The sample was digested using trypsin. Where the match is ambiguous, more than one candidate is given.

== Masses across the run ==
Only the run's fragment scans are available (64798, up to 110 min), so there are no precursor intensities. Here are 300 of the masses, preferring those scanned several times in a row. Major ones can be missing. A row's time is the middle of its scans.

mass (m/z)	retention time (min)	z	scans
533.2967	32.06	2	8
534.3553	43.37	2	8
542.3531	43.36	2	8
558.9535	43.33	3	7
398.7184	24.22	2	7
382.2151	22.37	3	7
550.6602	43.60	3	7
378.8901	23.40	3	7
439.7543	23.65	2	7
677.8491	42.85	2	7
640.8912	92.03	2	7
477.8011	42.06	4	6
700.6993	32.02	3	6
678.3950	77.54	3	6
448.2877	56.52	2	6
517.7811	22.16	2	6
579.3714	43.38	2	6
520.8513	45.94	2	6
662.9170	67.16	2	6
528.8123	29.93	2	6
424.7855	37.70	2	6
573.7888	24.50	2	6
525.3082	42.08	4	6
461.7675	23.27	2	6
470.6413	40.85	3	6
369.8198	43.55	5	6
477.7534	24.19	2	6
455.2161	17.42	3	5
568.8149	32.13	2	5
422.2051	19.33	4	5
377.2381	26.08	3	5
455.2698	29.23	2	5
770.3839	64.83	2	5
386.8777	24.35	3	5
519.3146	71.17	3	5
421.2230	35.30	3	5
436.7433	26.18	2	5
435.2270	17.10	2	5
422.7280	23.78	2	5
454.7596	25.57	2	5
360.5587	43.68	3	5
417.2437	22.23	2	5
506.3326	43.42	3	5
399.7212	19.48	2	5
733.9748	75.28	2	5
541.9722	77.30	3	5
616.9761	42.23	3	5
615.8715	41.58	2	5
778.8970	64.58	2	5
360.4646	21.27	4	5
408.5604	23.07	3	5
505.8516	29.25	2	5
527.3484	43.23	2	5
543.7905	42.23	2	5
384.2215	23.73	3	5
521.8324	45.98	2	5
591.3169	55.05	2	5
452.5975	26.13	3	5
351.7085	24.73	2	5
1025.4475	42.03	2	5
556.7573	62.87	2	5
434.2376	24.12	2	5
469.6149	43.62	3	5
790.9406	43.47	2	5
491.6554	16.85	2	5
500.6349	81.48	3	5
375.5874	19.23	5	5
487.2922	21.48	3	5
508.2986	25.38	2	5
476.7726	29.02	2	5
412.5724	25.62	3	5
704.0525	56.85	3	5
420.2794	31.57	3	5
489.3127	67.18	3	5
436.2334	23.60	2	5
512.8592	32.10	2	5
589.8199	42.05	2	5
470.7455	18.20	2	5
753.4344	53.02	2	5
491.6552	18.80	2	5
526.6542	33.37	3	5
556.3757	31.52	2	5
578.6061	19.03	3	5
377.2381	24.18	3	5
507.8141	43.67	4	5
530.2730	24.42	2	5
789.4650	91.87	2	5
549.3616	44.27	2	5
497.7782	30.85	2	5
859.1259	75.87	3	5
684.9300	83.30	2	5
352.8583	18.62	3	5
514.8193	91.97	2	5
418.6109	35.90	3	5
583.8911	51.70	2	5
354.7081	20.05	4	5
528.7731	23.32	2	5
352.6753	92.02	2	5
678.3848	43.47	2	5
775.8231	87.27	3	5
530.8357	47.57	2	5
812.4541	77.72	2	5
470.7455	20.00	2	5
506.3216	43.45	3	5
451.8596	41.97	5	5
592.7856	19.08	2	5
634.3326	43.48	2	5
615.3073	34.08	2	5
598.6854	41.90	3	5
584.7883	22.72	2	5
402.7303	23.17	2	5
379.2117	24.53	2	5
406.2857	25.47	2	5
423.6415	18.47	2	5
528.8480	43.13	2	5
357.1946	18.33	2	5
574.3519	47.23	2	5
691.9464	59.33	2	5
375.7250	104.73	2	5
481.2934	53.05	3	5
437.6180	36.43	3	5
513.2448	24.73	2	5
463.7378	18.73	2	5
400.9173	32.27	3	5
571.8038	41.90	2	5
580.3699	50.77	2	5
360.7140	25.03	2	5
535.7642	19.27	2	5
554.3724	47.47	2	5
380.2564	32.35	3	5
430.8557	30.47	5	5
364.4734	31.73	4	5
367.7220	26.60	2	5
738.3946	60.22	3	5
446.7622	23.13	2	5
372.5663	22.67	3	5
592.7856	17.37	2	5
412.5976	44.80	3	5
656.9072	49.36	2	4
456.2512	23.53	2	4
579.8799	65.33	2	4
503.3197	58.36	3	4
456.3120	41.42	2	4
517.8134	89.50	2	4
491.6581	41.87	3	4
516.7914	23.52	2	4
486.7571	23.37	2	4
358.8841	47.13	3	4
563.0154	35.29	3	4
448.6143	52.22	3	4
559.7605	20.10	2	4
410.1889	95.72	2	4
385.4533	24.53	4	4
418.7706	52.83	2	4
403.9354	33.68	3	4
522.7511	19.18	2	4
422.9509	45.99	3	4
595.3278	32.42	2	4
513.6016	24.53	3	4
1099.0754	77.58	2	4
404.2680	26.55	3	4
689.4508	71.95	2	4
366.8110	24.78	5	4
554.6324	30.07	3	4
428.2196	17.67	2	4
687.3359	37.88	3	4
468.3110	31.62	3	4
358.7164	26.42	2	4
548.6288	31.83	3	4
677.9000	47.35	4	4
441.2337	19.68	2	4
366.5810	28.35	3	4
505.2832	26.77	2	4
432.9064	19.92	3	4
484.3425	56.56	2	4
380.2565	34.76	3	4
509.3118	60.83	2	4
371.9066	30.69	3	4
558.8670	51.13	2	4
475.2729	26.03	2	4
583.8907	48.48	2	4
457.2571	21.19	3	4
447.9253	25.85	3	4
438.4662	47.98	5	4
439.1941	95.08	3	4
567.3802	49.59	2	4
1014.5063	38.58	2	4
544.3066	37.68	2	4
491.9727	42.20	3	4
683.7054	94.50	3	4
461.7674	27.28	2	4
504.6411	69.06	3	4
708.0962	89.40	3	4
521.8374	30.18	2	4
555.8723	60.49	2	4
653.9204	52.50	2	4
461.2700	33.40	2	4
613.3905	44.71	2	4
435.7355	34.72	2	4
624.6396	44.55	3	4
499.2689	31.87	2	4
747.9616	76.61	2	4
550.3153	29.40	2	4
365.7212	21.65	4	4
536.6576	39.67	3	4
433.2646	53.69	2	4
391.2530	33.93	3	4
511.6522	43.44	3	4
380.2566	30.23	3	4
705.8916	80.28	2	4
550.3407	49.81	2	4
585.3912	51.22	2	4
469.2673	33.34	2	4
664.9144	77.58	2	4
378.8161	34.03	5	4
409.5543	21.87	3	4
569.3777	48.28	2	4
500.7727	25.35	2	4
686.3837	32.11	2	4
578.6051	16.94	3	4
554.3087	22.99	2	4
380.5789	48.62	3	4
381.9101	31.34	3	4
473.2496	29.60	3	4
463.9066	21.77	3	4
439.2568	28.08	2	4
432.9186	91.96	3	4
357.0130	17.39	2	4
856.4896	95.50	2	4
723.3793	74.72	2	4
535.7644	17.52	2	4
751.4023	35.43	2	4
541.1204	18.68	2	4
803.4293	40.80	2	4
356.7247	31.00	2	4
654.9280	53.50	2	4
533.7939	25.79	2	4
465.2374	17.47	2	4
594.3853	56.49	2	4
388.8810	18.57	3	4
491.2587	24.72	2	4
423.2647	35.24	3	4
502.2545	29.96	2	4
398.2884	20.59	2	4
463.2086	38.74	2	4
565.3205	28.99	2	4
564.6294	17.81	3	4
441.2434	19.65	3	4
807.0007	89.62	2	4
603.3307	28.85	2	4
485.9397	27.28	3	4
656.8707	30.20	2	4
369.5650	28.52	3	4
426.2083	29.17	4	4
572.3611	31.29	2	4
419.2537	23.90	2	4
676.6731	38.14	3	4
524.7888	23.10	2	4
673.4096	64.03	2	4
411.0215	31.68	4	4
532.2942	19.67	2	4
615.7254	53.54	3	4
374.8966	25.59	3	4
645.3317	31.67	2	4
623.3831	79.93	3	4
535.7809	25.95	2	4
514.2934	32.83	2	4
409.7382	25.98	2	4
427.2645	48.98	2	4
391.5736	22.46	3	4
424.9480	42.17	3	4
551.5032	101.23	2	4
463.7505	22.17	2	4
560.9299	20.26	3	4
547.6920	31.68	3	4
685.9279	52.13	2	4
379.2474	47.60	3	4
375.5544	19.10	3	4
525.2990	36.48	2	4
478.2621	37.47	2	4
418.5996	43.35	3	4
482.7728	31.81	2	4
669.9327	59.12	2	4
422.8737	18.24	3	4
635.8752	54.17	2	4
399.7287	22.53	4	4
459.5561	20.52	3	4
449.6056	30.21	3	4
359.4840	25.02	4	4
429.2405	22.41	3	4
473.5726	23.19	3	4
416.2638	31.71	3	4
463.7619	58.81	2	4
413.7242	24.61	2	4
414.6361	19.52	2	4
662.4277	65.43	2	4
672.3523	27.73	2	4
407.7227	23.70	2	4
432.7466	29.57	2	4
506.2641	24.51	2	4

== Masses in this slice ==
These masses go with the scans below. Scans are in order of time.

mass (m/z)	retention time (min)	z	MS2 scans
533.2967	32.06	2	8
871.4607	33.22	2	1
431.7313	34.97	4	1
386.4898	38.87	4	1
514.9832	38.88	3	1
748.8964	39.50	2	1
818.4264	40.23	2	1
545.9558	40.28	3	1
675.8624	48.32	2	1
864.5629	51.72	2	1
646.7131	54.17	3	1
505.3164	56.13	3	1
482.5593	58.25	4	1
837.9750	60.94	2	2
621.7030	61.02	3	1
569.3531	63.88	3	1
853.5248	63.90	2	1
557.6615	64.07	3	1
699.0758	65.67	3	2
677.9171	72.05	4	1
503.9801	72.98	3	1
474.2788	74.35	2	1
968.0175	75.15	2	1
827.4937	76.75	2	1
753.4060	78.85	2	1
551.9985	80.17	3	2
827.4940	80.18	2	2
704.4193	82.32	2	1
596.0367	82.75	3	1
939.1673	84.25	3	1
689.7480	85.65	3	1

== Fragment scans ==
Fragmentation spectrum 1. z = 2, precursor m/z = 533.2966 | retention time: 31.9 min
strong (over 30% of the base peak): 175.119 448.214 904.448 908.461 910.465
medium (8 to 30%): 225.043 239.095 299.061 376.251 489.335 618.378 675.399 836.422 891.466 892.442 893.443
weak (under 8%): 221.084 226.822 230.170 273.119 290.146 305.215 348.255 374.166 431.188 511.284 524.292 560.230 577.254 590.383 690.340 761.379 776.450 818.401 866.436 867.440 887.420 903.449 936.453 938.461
Interpreted peaks: 175.12 [y1]; 290.15 [y2]; 448.21 [y4]; 577.25 [y5]; 690.34 [y6]; 376.25 [b1]; 489.34 [b2]; 618.38 [b3]; 675.40 [b4]; 776.45 [b5]; 891.47 [b6]; 273.12 [y2-NH3]; 374.17 [y3-NH3]; 431.19 [y4-NH3]; 560.23 [y5-NH3]; 348.26 [a1]; 590.38 [a3]; 524.29 [precursor-H2O^2]; 305.22 [whole tag]
First choice: (tmtpro)-AIEGTDR (near certain)

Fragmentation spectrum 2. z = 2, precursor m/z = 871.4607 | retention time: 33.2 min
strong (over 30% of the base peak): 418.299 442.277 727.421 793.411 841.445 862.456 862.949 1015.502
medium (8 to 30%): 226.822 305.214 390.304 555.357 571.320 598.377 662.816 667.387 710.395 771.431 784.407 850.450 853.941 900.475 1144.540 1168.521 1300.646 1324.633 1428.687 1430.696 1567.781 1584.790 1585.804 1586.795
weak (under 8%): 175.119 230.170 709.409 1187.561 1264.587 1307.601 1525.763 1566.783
Interpreted peaks: 175.12 [y1]; 442.28 [y4]; 598.38 [y5]; 727.42 [y6]; 1187.56 [y10]; 1324.63 [y11]; 662.82 [y11^2]; 418.30 [b1]; 555.36 [b2]; 771.43 [b4]; 900.48 [b5]; 1015.50 [b6]; 1144.54 [b7]; 1300.65 [b8]; 784.41 [b11^2]; 709.41 [y6-H2O]; 710.40 [y6-NH3]; 1307.60 [y11-NH3]; 390.30 [a1]; 862.46 [precursor-H2O^2]; 862.95 [precursor-NH3^2]; 305.21 [whole tag]
First choice: (tmtpro)-IHSEEDERPIGR (near certain)

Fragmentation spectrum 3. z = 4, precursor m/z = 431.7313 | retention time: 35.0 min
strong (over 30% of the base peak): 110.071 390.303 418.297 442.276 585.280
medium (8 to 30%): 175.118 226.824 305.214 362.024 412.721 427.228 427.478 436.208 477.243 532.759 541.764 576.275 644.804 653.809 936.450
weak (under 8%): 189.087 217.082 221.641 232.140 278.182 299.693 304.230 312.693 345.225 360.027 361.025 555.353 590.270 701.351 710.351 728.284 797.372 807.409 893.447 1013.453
Relative to scan 2, the neutral mass is about 18.01 Da lighter. Shared peaks include scan 2's b1, b2, y1 and y4. Moved by the same mass, divided by the ion's charge: scan 2's y11^2 to 653.81.
Interpreted peaks: 175.12 [y1]; 232.14 [y2]; 345.23 [y3]; 442.28 [y4]; 221.64 [y4^2]; 299.69 [y5^2]; 412.72 [y7^2]; 477.24 [y8^2]; 541.76 [y9^2]; 585.28 [y10^2]; 653.81 [y11^2]; 436.21 [y11^3]; 418.30 [b1]; 555.35 [b2]; 278.18 [b2^2]; 807.41 [y7-NH3]; 936.45 [y8-NH3]; 532.76 [y9-H2O^2]; 576.28 [y10-H2O^2]; 644.80 [y11-H2O^2]; 312.69 [b3-H2O^2]; 390.30 [a1]; 427.23 [precursor-H2O^4]; 427.48 [precursor-NH3^4]; 189.09 [SE-CO internal]; 217.08 [SE internal]; 110.07 [imm. H]; 305.21 [whole tag]
First choice: (tmtpro)-IHSEED(-h2o)ERPIGR (likely); (tmtpro)-IHSEEDE(-h2o)RPIGR (long shot)

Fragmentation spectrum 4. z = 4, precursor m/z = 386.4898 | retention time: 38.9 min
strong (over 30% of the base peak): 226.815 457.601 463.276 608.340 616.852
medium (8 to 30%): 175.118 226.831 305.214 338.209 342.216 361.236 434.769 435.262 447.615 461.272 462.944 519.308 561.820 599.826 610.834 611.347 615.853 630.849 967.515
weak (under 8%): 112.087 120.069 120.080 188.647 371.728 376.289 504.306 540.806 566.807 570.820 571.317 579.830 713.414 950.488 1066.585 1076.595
Interpreted peaks: 175.12 [y1]; 361.24 [y3^2]; 434.77 [y4^2]; 342.22 [y5^3]; 519.31 [b2]; 338.21 [b3^2]; 504.31 [y5-NH3^2]; 561.82 [y6-NH3^2]; 376.29 [a1]; 112.09 [imm. R-NH3]; 120.08 [imm. F]; 305.21 [whole tag]
First choice: (tmtpro)-VDRFNK(tmtpro)R (very likely)

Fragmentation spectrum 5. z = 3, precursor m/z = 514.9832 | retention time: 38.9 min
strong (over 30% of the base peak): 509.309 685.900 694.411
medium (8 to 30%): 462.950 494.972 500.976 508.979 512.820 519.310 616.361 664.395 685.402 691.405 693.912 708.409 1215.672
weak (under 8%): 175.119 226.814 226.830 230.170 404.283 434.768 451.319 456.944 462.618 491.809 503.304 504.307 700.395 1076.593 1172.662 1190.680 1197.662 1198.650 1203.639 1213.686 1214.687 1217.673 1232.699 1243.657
Same neutral mass as scan 4, at another charge and at about the same time. Recurring here: that scan's b2, y1 and y4^2.
Interpreted peaks: 175.12 [y1]; 434.77 [y4^2]; 512.82 [y5^2]; 404.28 [b1]; 519.31 [b2]; 504.31 [y5-NH3^2]; 508.98 [precursor-H2O^3]; 509.31 [precursor-NH3^3]
First choice: (tmtpro)-VDRFNK(tmtpro)R (very likely)

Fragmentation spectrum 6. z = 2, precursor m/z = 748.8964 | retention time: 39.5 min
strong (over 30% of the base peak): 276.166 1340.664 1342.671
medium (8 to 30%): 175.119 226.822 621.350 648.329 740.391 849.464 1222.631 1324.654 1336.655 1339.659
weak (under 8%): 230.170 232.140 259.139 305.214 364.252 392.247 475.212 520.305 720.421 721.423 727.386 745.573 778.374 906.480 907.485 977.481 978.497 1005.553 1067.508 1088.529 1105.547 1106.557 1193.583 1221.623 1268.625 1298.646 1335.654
Interpreted peaks: 175.12 [y1]; 276.17 [y2]; 648.33 [y6]; 977.48 [y9]; 1105.55 [y10]; 392.25 [b1]; 520.31 [b2]; 621.35 [b3]; 720.42 [b4]; 849.46 [b5]; 906.48 [b6]; 1005.55 [b7]; 1221.62 [b9]; 259.14 [y2-NH3]; 475.21 [y4-NH3]; 1088.53 [y10-NH3]; 364.25 [a1]; 740.39 [precursor-NH3^2]; 305.21 [whole tag]; 907.49 [b6 M+1]
First choice: (tmtpro)-SQTVEGVTDTR (near certain)

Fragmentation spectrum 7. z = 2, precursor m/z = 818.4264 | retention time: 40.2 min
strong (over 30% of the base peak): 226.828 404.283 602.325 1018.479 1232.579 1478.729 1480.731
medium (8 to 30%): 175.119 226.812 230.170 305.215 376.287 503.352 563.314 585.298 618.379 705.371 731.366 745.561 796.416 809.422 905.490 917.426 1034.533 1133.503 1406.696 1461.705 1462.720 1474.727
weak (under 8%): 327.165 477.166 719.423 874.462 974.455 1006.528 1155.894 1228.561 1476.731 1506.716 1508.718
Interpreted peaks: 175.12 [y1]; 602.33 [y5]; 731.37 [y6]; 917.43 [y8]; 1018.48 [y9]; 1133.50 [y10]; 1232.58 [y11]; 404.28 [b1]; 503.35 [b2]; 618.38 [b3]; 719.42 [b4]; 905.49 [b6]; 1034.53 [b7]; 585.30 [y5-NH3]; 376.29 [a1]; 809.42 [precursor-H2O^2]; 327.17 [PQT internal]; 305.22 [whole tag]
First choice: (tmtpro)-VVDTGEEPQTTR (near certain)

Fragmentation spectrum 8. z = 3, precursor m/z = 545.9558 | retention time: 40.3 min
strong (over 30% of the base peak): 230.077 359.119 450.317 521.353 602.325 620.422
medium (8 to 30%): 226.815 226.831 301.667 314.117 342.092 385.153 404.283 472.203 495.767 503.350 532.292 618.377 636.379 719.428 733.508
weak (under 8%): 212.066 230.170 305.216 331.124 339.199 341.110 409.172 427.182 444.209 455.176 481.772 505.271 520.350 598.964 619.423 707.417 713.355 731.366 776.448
The same neutral mass as scan 7, at another charge and at about the same time. Shared peaks include that scan's b1, b2, b3, b4, y5 and y6.
Interpreted peaks: 505.27 [y4]; 602.33 [y5]; 301.67 [y5^2]; 731.37 [y6]; 404.28 [b1]; 503.35 [b2]; 618.38 [b3]; 719.43 [b4]; 776.45 [b5]; 713.36 [y6-H2O]; 305.22 [whole tag]
First choice: (tmtpro)-VVDTGEEPQTTR (near certain)

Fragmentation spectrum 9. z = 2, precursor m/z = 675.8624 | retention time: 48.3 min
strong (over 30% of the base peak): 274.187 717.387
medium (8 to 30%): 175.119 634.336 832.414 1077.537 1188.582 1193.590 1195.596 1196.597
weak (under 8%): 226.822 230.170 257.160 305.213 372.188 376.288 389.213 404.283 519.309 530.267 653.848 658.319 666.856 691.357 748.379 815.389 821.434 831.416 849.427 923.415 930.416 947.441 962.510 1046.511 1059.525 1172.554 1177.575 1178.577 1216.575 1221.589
Interpreted peaks: 175.12 [y1]; 274.19 [y2]; 389.21 [y3]; 717.39 [y7]; 832.41 [y8]; 947.44 [y9]; 404.28 [b1]; 519.31 [b2]; 634.34 [b3]; 691.36 [b4]; 748.38 [b5]; 849.43 [b6]; 962.51 [b7]; 1077.54 [b8]; 257.16 [y2-NH3]; 372.19 [y3-NH3]; 815.39 [y8-NH3]; 930.42 [y9-NH3]; 831.42 [b6-H2O]; 1059.53 [b8-H2O]; 376.29 [a1]; 821.43 [a6]; 666.86 [precursor-H2O^2]; 305.21 [whole tag]
First choice: (tmtpro)-VDDGGTLDVR (near certain)

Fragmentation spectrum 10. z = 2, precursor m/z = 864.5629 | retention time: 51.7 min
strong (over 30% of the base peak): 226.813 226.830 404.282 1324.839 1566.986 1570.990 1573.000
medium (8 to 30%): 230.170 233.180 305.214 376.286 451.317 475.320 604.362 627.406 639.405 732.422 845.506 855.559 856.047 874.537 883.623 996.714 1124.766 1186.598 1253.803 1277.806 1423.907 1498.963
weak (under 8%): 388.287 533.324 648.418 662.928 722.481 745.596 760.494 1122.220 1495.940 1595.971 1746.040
Interpreted peaks: 451.32 [y1]; 883.62 [y2]; 996.71 [y3]; 1124.77 [y4]; 1253.80 [y5]; 627.41 [y5^2]; 1324.84 [y6]; 662.93 [y6^2]; 404.28 [b1]; 475.32 [b2]; 604.36 [b3]; 732.42 [b4]; 845.51 [b5]; 1277.81 [b6]; 639.41 [b6^2]; 376.29 [a1]; 855.56 [precursor-H2O^2]; 856.05 [precursor-NH3^2]; 305.21 [whole tag]
First choice: (tmtpro)-VAEQLK(tmtpro)K(tmtpro) (near certain)

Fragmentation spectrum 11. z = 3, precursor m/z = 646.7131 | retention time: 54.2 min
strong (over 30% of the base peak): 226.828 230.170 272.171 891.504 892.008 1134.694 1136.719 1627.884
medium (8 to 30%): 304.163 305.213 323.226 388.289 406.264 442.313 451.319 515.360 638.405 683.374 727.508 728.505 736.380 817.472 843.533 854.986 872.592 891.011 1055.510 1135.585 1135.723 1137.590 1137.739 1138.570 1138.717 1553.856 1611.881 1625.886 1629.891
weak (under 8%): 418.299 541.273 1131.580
Interpreted peaks: 451.32 [y1]; 442.31 [y2^2]; 406.26 [b1]; 683.37 [b4]; 1055.51 [b7]; 305.21 [whole tag]
First choice: (tmtpro)-TGGYWADK(tmtpro)K(tmtpro) (very likely)

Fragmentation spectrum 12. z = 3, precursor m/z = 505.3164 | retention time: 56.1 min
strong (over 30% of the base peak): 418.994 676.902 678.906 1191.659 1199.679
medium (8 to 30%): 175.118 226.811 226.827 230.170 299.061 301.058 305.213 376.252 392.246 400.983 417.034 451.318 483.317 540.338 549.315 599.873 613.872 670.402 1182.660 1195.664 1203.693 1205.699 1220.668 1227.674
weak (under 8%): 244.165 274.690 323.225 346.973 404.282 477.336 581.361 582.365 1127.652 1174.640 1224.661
Interpreted peaks: 175.12 [y1]; 549.32 [y4]; 404.28 [b1]; 483.32 [b3^2]; 540.34 [b4^2]; 613.87 [b5^2]; 305.21 [whole tag]
First choice: (tmtpro)-VK(tmtpro)ENFLR (very likely)

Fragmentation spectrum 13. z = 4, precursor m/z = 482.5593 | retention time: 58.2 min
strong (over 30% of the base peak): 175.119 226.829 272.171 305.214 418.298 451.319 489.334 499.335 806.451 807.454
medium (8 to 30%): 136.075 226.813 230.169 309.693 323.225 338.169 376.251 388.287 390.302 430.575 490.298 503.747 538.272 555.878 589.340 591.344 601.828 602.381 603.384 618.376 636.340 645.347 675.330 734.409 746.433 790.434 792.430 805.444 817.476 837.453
Interpreted peaks: 451.32 [y1]; 499.34 [y3^2]; 555.88 [y4^2]; 376.25 [b1]; 489.33 [b2]; 618.38 [b3]; 746.43 [b4]; 817.48 [b5]; 305.21 [whole tag]
First choice: (tmtpro)-AIEQAINK(tmtpro)K(tmtpro) (near certain)

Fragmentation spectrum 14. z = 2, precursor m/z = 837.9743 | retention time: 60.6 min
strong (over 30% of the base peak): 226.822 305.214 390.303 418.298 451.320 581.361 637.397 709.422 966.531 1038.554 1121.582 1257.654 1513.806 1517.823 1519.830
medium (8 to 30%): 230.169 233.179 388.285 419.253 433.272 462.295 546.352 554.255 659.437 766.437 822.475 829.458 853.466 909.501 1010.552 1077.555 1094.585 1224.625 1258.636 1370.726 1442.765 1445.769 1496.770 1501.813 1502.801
Interpreted peaks: 451.32 [y1]; 637.40 [y2]; 822.48 [y4]; 909.50 [y5]; 966.53 [y6]; 1094.59 [y7]; 1257.65 [y8]; 418.30 [b1]; 581.36 [b2]; 709.42 [b3]; 766.44 [b4]; 853.47 [b5]; 1038.55 [b7]; 1224.63 [b8]; 1077.56 [y7-NH3]; 390.30 [a1]; 1010.55 [a7]; 829.46 [precursor-NH3^2]; 305.21 [whole tag]
First choice: (tmtpro)-IYQGSGQWK(tmtpro) (near certain)

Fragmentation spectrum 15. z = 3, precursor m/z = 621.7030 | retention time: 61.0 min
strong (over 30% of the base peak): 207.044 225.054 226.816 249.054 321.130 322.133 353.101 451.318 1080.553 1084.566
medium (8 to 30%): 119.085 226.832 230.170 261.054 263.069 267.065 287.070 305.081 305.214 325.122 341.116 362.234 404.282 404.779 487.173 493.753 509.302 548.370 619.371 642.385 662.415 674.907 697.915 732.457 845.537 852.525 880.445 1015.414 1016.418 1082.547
Interpreted peaks: 451.32 [y1]; 548.37 [y2]; 662.42 [y4]; 404.28 [b1]; 619.37 [b3]; 732.46 [b4]; 845.54 [b5]; 305.21 [whole tag]
First choice: (tmtpro)-VSQLINQNGGPK(tmtpro) (near certain)

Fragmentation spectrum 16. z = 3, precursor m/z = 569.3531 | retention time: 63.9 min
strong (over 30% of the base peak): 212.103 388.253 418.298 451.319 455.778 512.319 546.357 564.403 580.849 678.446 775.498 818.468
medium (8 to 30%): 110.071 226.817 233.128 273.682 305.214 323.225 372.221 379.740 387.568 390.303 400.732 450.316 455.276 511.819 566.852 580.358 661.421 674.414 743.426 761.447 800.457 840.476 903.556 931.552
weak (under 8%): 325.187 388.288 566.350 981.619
Interpreted peaks: 451.32 [y1]; 564.40 [y2]; 678.45 [y3]; 775.50 [y4]; 388.25 [y4^2]; 580.85 [y8^2]; 387.57 [y8^3]; 418.30 [b1]; 546.36 [b2]; 674.41 [b3]; 761.45 [b4]; 818.47 [b5]; 931.55 [b6]; 661.42 [y3-NH3]; 379.74 [y4-NH3^2]; 800.46 [b5-H2O]; 390.30 [a1]; 903.56 [a6]; 212.10 [PN internal]; 325.19 [IPN internal]; 305.21 [whole tag]
First choice: (tmtpro)-IQQSGIPNIK(tmtpro) (near certain)

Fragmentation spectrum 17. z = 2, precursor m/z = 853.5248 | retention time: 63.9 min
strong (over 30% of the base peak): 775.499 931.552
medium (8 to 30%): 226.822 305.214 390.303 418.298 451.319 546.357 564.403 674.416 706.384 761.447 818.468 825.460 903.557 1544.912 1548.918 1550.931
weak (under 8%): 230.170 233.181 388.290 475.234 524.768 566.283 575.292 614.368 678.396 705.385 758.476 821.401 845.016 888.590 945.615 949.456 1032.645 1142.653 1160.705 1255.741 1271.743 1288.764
Same neutral mass as scan 16, in a different charge state and at about the same time. Recurring here: scan 16's b2, b3, b4, b5, b6, y1, y2 and y4.
Interpreted peaks: 451.32 [y1]; 564.40 [y2]; 775.50 [y4]; 888.59 [y5]; 945.62 [y6]; 1032.65 [y7]; 1160.71 [y8]; 1288.76 [y9]; 418.30 [b1]; 546.36 [b2]; 674.42 [b3]; 761.45 [b4]; 818.47 [b5]; 931.55 [b6]; 1142.65 [b8]; 1255.74 [b9]; 758.48 [y4-NH3]; 1271.74 [y9-NH3]; 390.30 [a1]; 903.56 [a6]; 845.02 [precursor-NH3^2]; 305.21 [whole tag]
First choice: (tmtpro)-IQQSGIPNIK(tmtpro) (near certain)

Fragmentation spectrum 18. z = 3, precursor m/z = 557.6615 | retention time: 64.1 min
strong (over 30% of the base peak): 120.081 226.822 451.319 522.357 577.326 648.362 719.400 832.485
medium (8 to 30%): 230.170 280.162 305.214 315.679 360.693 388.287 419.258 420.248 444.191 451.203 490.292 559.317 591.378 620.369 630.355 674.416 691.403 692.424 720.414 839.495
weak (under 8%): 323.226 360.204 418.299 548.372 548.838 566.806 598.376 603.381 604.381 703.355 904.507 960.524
Interpreted peaks: 451.32 [y1]; 522.36 [y2]; 591.38 [y3]; 692.42 [y4]; 839.50 [y5]; 420.25 [y5^2]; 419.26 [b1]; 490.29 [b2]; 577.33 [b3]; 648.36 [b4]; 719.40 [b5]; 832.49 [b6]; 674.42 [y4-H2O]; 559.32 [b3-H2O]; 630.36 [b4-H2O]; 620.37 [a4]; 691.40 [a5]; 120.08 [imm. F]; 305.21 [whole tag]
First choice: (tmtpro)-NASAALFTS(-h2o)AK(tmtpro) (likely); (tmtpro)-NASAALFT(-h2o)SAK(tmtpro) (long shot)

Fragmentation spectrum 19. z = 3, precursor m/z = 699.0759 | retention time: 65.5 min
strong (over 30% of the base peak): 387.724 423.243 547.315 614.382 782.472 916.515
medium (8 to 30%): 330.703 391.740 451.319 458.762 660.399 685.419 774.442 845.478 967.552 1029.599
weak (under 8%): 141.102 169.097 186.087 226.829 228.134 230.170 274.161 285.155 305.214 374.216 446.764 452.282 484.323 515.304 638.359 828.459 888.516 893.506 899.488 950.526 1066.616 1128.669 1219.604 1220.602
Interpreted peaks: 451.32 [y1]; 614.38 [y2]; 685.42 [y3]; 782.47 [y4]; 391.74 [y4^2]; 967.55 [y6]; 1066.62 [y7]; 547.32 [b3]; 660.40 [b4]; 774.44 [b5]; 845.48 [b6]; 916.52 [b7]; 1029.60 [b8]; 1128.67 [b9]; 893.51 [y5-NH3]; 950.53 [y6-NH3]; 828.46 [b6-NH3]; 899.49 [b7-NH3]; 888.52 [a7]; 141.10 [PA-CO internal]; 169.10 [PA internal]; 186.09 [NA internal]; 228.13 [LN internal]; 285.16 [VGQ internal]; 305.21 [whole tag]
First choice: (tmtpro)-NGALNAAIVGQPAYK(tmtpro) (near certain)

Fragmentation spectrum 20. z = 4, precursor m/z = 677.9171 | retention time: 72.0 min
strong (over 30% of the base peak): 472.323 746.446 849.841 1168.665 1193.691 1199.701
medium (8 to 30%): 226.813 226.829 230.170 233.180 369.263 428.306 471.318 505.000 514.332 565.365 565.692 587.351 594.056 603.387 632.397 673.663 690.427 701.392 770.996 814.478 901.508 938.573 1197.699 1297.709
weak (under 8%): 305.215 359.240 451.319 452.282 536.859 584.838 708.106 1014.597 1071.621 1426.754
Interpreted peaks: 359.24 [y3]; 472.32 [y4]; 587.35 [y5]; 701.39 [y6]; 814.48 [y7]; 901.51 [y8]; 1014.60 [y9]; 1071.62 [y10]; 1168.67 [y11]; 584.84 [y11^2]; 1297.71 [y12]; 1426.75 [y13]; 369.26 [b1^2]; 428.31 [b3^3]; 471.32 [b4^3]; 771.00 [b5^2]; 514.33 [b5^3]; 565.69 [b7^3]; 603.39 [b8^3]; 632.40 [b9^3]; 708.11 [b11^3]; 746.45 [b12^3]; 673.66 [precursor-NH3^4]; 305.22 [whole tag]
First choice: (tmtpro)-K(tmtpro)LK(tmtpro)EEPGLSINDLALR (near certain)

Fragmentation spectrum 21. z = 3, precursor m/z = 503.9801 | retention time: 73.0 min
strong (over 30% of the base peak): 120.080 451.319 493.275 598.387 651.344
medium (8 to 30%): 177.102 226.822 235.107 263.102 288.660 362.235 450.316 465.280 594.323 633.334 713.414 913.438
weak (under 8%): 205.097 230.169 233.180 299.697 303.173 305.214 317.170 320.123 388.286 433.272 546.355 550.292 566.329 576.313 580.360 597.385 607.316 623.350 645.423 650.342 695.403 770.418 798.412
Interpreted peaks: 451.32 [y1]; 580.36 [y2]; 433.27 [b1]; 546.36 [b2]; 645.42 [b3]; 305.21 [whole tag]
First choice: (tmtpro)-QLVWVEK(tmtpro) (toss-up)
Probable co-eluting peptide: (tmtpro)-GMTGFDFK(tmtpro), charge 3, m/z 504.28; its peaks: 493.28 [b2]; 594.32 [b3]; 598.39 [y2]; 651.34 [b4]; 713.41 [y3]; 798.41 [b5]; 913.44 [b6]

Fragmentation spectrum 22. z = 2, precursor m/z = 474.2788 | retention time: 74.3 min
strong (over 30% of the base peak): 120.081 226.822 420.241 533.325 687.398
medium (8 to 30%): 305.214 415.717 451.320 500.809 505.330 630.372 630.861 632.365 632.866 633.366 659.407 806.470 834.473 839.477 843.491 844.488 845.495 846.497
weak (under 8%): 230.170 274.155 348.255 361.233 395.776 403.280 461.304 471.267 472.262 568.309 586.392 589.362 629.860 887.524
Interpreted peaks: -
First choice: no peptide assigned

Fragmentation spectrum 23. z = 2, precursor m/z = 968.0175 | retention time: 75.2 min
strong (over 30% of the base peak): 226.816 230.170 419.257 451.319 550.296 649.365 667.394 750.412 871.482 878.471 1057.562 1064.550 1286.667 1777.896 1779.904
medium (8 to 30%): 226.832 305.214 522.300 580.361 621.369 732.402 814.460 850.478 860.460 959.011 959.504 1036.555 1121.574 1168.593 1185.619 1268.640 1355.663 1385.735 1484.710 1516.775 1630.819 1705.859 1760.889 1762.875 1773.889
Interpreted peaks: 451.32 [y1]; 580.36 [y2]; 667.39 [y3]; 814.46 [y4]; 871.48 [y5]; 1057.56 [y6]; 1185.62 [y7]; 1286.67 [y8]; 1385.74 [y9]; 1516.78 [y10]; 419.26 [b1]; 550.30 [b2]; 649.37 [b3]; 750.41 [b4]; 878.47 [b5]; 1064.55 [b6]; 1121.57 [b7]; 1268.64 [b8]; 1355.66 [b9]; 1484.71 [b10]; 1168.59 [y7-NH3]; 732.40 [b4-H2O]; 860.46 [b5-H2O]; 522.30 [a2]; 621.37 [a3]; 850.48 [a5]; 1036.56 [a6]; 959.01 [precursor-H2O^2]; 959.50 [precursor-NH3^2]; 305.21 [whole tag]
First choice: (tmtpro)-NMVTQWGFSEK(tmtpro) (near certain)

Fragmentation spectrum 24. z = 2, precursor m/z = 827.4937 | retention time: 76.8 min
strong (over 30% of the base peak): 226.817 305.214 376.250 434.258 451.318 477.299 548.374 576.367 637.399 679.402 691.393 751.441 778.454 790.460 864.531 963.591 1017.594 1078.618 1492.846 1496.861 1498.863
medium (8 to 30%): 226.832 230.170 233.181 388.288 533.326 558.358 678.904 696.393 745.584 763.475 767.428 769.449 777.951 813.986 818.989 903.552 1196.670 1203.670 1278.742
Interpreted peaks: 451.32 [y1]; 637.40 [y2]; 751.44 [y3]; 864.53 [y4]; 963.59 [y5]; 1078.62 [y6]; 1278.74 [y8]; 376.25 [b1]; 477.30 [b2]; 576.37 [b3]; 691.39 [b4]; 790.46 [b5]; 903.55 [b6]; 1017.59 [b7]; 1203.67 [b8]; 558.36 [b3-H2O]; 548.37 [a3]; 818.99 [precursor-NH3^2]; 305.21 [whole tag]
First choice: (tmtpro)-ATVN(deam)VLNWK(tmtpro) (near certain)

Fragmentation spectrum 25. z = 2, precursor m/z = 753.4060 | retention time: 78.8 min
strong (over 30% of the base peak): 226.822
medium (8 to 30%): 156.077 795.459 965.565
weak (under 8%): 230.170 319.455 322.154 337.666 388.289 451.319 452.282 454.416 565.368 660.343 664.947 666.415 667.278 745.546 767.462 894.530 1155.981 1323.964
Interpreted peaks: 156.08 [y1]; 452.28 [b1]; 565.37 [b2]; 666.42 [b3]; 795.46 [b4]; 894.53 [b5]; 965.57 [b6]; 767.46 [a4]
First choice: (tmtpro)-FITEVAWQAH (near certain)

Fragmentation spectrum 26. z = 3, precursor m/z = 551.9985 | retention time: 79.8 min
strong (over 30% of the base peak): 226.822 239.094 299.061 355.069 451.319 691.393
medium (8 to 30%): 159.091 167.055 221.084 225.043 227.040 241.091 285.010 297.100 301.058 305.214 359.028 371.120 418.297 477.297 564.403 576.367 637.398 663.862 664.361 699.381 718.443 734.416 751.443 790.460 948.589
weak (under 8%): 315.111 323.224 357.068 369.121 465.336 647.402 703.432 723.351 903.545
The same neutral mass as scan 24, at another charge, but 3 min later. Recurring here: that scan's b2, b3, b4, b5, b6, y1, y2 and y3.
Interpreted peaks: 451.32 [y1]; 637.40 [y2]; 751.44 [y3]; 477.30 [b2]; 576.37 [b3]; 691.39 [b4]; 790.46 [b5]; 903.55 [b6]; 734.42 [y3-NH3]; 159.09 [imm. W]; 305.21 [whole tag]
First choice: (tmtpro)-ATVN(deam)VLNWK(tmtpro) (near certain)

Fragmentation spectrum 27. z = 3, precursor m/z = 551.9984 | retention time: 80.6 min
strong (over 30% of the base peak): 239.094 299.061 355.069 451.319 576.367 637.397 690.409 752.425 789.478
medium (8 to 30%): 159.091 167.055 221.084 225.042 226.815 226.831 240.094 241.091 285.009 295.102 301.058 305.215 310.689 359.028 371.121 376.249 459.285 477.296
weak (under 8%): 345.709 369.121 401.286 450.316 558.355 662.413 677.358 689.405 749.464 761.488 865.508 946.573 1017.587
The same precursor as scan 26. A modification may sit on another residue here, which would move the fragments between the two sites. Recurring here: that scan's b2, b3, y1 and y2.
Interpreted peaks: 451.32 [y1]; 637.40 [y2]; 752.43 [y3]; 865.51 [y4]; 376.25 [b1]; 477.30 [b2]; 576.37 [b3]; 690.41 [b4]; 789.48 [b5]; 1017.59 [b7]; 310.69 [y2-NH3^2]; 459.29 [b2-H2O]; 558.36 [b3-H2O]; 662.41 [a4]; 159.09 [imm. W]; 305.22 [whole tag]
First choice: (tmtpro)-ATVNVLN(deam)WK(tmtpro) (near certain)

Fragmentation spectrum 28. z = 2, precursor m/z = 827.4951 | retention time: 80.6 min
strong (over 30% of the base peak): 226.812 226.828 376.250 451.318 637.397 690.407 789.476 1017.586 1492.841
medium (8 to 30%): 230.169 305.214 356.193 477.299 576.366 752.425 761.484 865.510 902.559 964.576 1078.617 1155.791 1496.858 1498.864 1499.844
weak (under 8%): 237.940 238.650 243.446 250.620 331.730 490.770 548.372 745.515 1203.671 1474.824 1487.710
Same neutral mass as scan 26, at another charge. A modification may sit on another residue here, which would move the fragments between the two sites. Shared peaks include that scan's b2, b3, y1 and y2.
Interpreted peaks: 451.32 [y1]; 637.40 [y2]; 752.43 [y3]; 865.51 [y4]; 964.58 [y5]; 1078.62 [y6]; 376.25 [b1]; 477.30 [b2]; 576.37 [b3]; 690.41 [b4]; 789.48 [b5]; 902.56 [b6]; 1017.59 [b7]; 1203.67 [b8]; 548.37 [a3]; 761.48 [a5]; 305.21 [whole tag]
First choice: (tmtpro)-ATVNVLN(deam)WK(tmtpro) (near certain)

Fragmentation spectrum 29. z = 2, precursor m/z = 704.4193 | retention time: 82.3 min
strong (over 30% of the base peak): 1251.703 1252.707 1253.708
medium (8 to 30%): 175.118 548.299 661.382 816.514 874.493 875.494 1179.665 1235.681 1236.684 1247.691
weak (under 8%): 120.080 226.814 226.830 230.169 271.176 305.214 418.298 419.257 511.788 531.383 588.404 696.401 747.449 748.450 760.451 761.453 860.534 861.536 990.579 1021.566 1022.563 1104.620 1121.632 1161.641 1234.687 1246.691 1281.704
Interpreted peaks: 175.12 [y1]; 747.45 [y6]; 860.53 [y7]; 419.26 [b1]; 548.30 [b2]; 661.38 [b3]; 760.45 [b4]; 874.49 [b5]; 1021.57 [b6]; 271.18 [y2-NH3]; 120.08 [imm. F]; 305.21 [whole tag]; 875.49 [b5 M+1]
First choice: (tmtpro)-NEIVNFVLR (very likely)

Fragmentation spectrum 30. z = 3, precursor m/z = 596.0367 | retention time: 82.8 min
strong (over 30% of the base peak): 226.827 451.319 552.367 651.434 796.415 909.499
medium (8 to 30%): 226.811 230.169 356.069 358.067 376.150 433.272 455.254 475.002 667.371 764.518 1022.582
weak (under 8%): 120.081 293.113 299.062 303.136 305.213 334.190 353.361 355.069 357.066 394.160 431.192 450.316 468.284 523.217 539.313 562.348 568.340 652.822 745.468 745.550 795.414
Interpreted peaks: 451.32 [y1]; 552.37 [y2]; 651.43 [y3]; 764.52 [y4]; 539.31 [b2]; 667.37 [b4]; 796.42 [b5]; 909.50 [b6]; 1022.58 [b7]; 568.34 [a3]; 305.21 [whole tag]
First choice: (tmtpro)-AYGAELILVTK(tmtpro) (near certain)

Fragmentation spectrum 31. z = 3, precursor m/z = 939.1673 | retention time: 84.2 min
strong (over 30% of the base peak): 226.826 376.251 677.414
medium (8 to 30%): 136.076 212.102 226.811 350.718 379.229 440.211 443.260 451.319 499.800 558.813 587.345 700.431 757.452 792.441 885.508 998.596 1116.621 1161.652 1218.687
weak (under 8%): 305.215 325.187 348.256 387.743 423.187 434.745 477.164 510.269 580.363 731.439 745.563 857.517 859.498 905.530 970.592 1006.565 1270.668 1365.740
Interpreted peaks: 451.32 [y1]; 580.36 [y2]; 677.41 [y3]; 792.44 [y4]; 905.53 [y5]; 1116.62 [y7]; 558.81 [y7^2]; 376.25 [b1]; 587.35 [b3]; 700.43 [b4]; 757.45 [b5]; 885.51 [b6]; 998.60 [b7]; 1161.65 [b8]; 1218.69 [b9]; 1365.74 [b10]; 1270.67 [y9-NH3]; 348.26 [a1]; 857.52 [a6]; 970.59 [a7]; 212.10 [PN internal]; 325.19 [PNL internal]; 440.21 [PNLD internal]; 510.27 [PNLGQ internal]; 136.08 [imm. Y]; 305.22 [whole tag]
First choice: (tmtpro)-APNLGQLYGFYGNPNLDPEK(tmtpro) (near certain)

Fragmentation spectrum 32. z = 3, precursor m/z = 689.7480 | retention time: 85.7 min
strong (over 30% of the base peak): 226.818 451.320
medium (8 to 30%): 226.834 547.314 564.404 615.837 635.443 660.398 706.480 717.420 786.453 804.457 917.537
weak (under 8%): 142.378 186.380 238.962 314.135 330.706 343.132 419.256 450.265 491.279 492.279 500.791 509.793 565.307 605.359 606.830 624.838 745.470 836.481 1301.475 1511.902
Interpreted peaks: 451.32 [y1]; 564.40 [y2]; 635.44 [y3]; 706.48 [y4]; 419.26 [b1]; 547.31 [b2]; 660.40 [b3]; 717.42 [b4]; 804.46 [b5]; 917.54 [b6]; 786.45 [b5-H2O]
First choice: (tmtpro)-NQIGSLTETLAAIK(tmtpro) (near certain)

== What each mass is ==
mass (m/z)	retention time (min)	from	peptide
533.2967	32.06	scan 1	(tmtpro)-AIEGTDR
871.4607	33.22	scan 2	(tmtpro)-IHSEEDERPIGR
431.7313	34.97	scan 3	(tmtpro)-IHSEED(-h2o)ERPIGR (site uncertain)
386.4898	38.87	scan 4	(tmtpro)-VDRFNK(tmtpro)R
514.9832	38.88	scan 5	(tmtpro)-VDRFNK(tmtpro)R
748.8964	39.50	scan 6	(tmtpro)-SQTVEGVTDTR
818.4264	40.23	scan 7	(tmtpro)-VVDTGEEPQTTR
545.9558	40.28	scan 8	(tmtpro)-VVDTGEEPQTTR
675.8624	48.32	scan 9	(tmtpro)-VDDGGTLDVR
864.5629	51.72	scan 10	(tmtpro)-VAEQLK(tmtpro)K(tmtpro)
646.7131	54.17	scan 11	(tmtpro)-TGGYWADK(tmtpro)K(tmtpro)
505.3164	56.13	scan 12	(tmtpro)-VK(tmtpro)ENFLR
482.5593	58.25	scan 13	(tmtpro)-AIEQAINK(tmtpro)K(tmtpro)
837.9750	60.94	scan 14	(tmtpro)-IYQGSGQWK(tmtpro)
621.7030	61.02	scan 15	(tmtpro)-VSQLINQNGGPK(tmtpro)
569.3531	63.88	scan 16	(tmtpro)-IQQSGIPNIK(tmtpro)
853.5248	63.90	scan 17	(tmtpro)-IQQSGIPNIK(tmtpro)
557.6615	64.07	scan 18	(tmtpro)-NASAALFTS(-h2o)AK(tmtpro) (site uncertain)
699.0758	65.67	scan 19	(tmtpro)-NGALNAAIVGQPAYK(tmtpro)
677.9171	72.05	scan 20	(tmtpro)-K(tmtpro)LK(tmtpro)EEPGLSINDLALR
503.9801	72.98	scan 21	(tmtpro)-QLVWVEK(tmtpro) (uncertain)
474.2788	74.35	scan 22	unlabelled
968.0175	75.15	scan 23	(tmtpro)-NMVTQWGFSEK(tmtpro)
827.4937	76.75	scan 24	(tmtpro)-ATVN(deam)VLNWK(tmtpro)
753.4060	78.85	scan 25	(tmtpro)-FITEVAWQAH
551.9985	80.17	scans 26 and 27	(tmtpro)-ATVNVLN(deam)WK(tmtpro)
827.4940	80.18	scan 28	(tmtpro)-ATVNVLN(deam)WK(tmtpro)
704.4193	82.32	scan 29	(tmtpro)-NEIVNFVLR
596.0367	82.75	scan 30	(tmtpro)-AYGAELILVTK(tmtpro)
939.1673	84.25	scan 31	(tmtpro)-APNLGQLYGFYGNPNLDPEK(tmtpro)
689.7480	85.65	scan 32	(tmtpro)-NQIGSLTETLAAIK(tmtpro)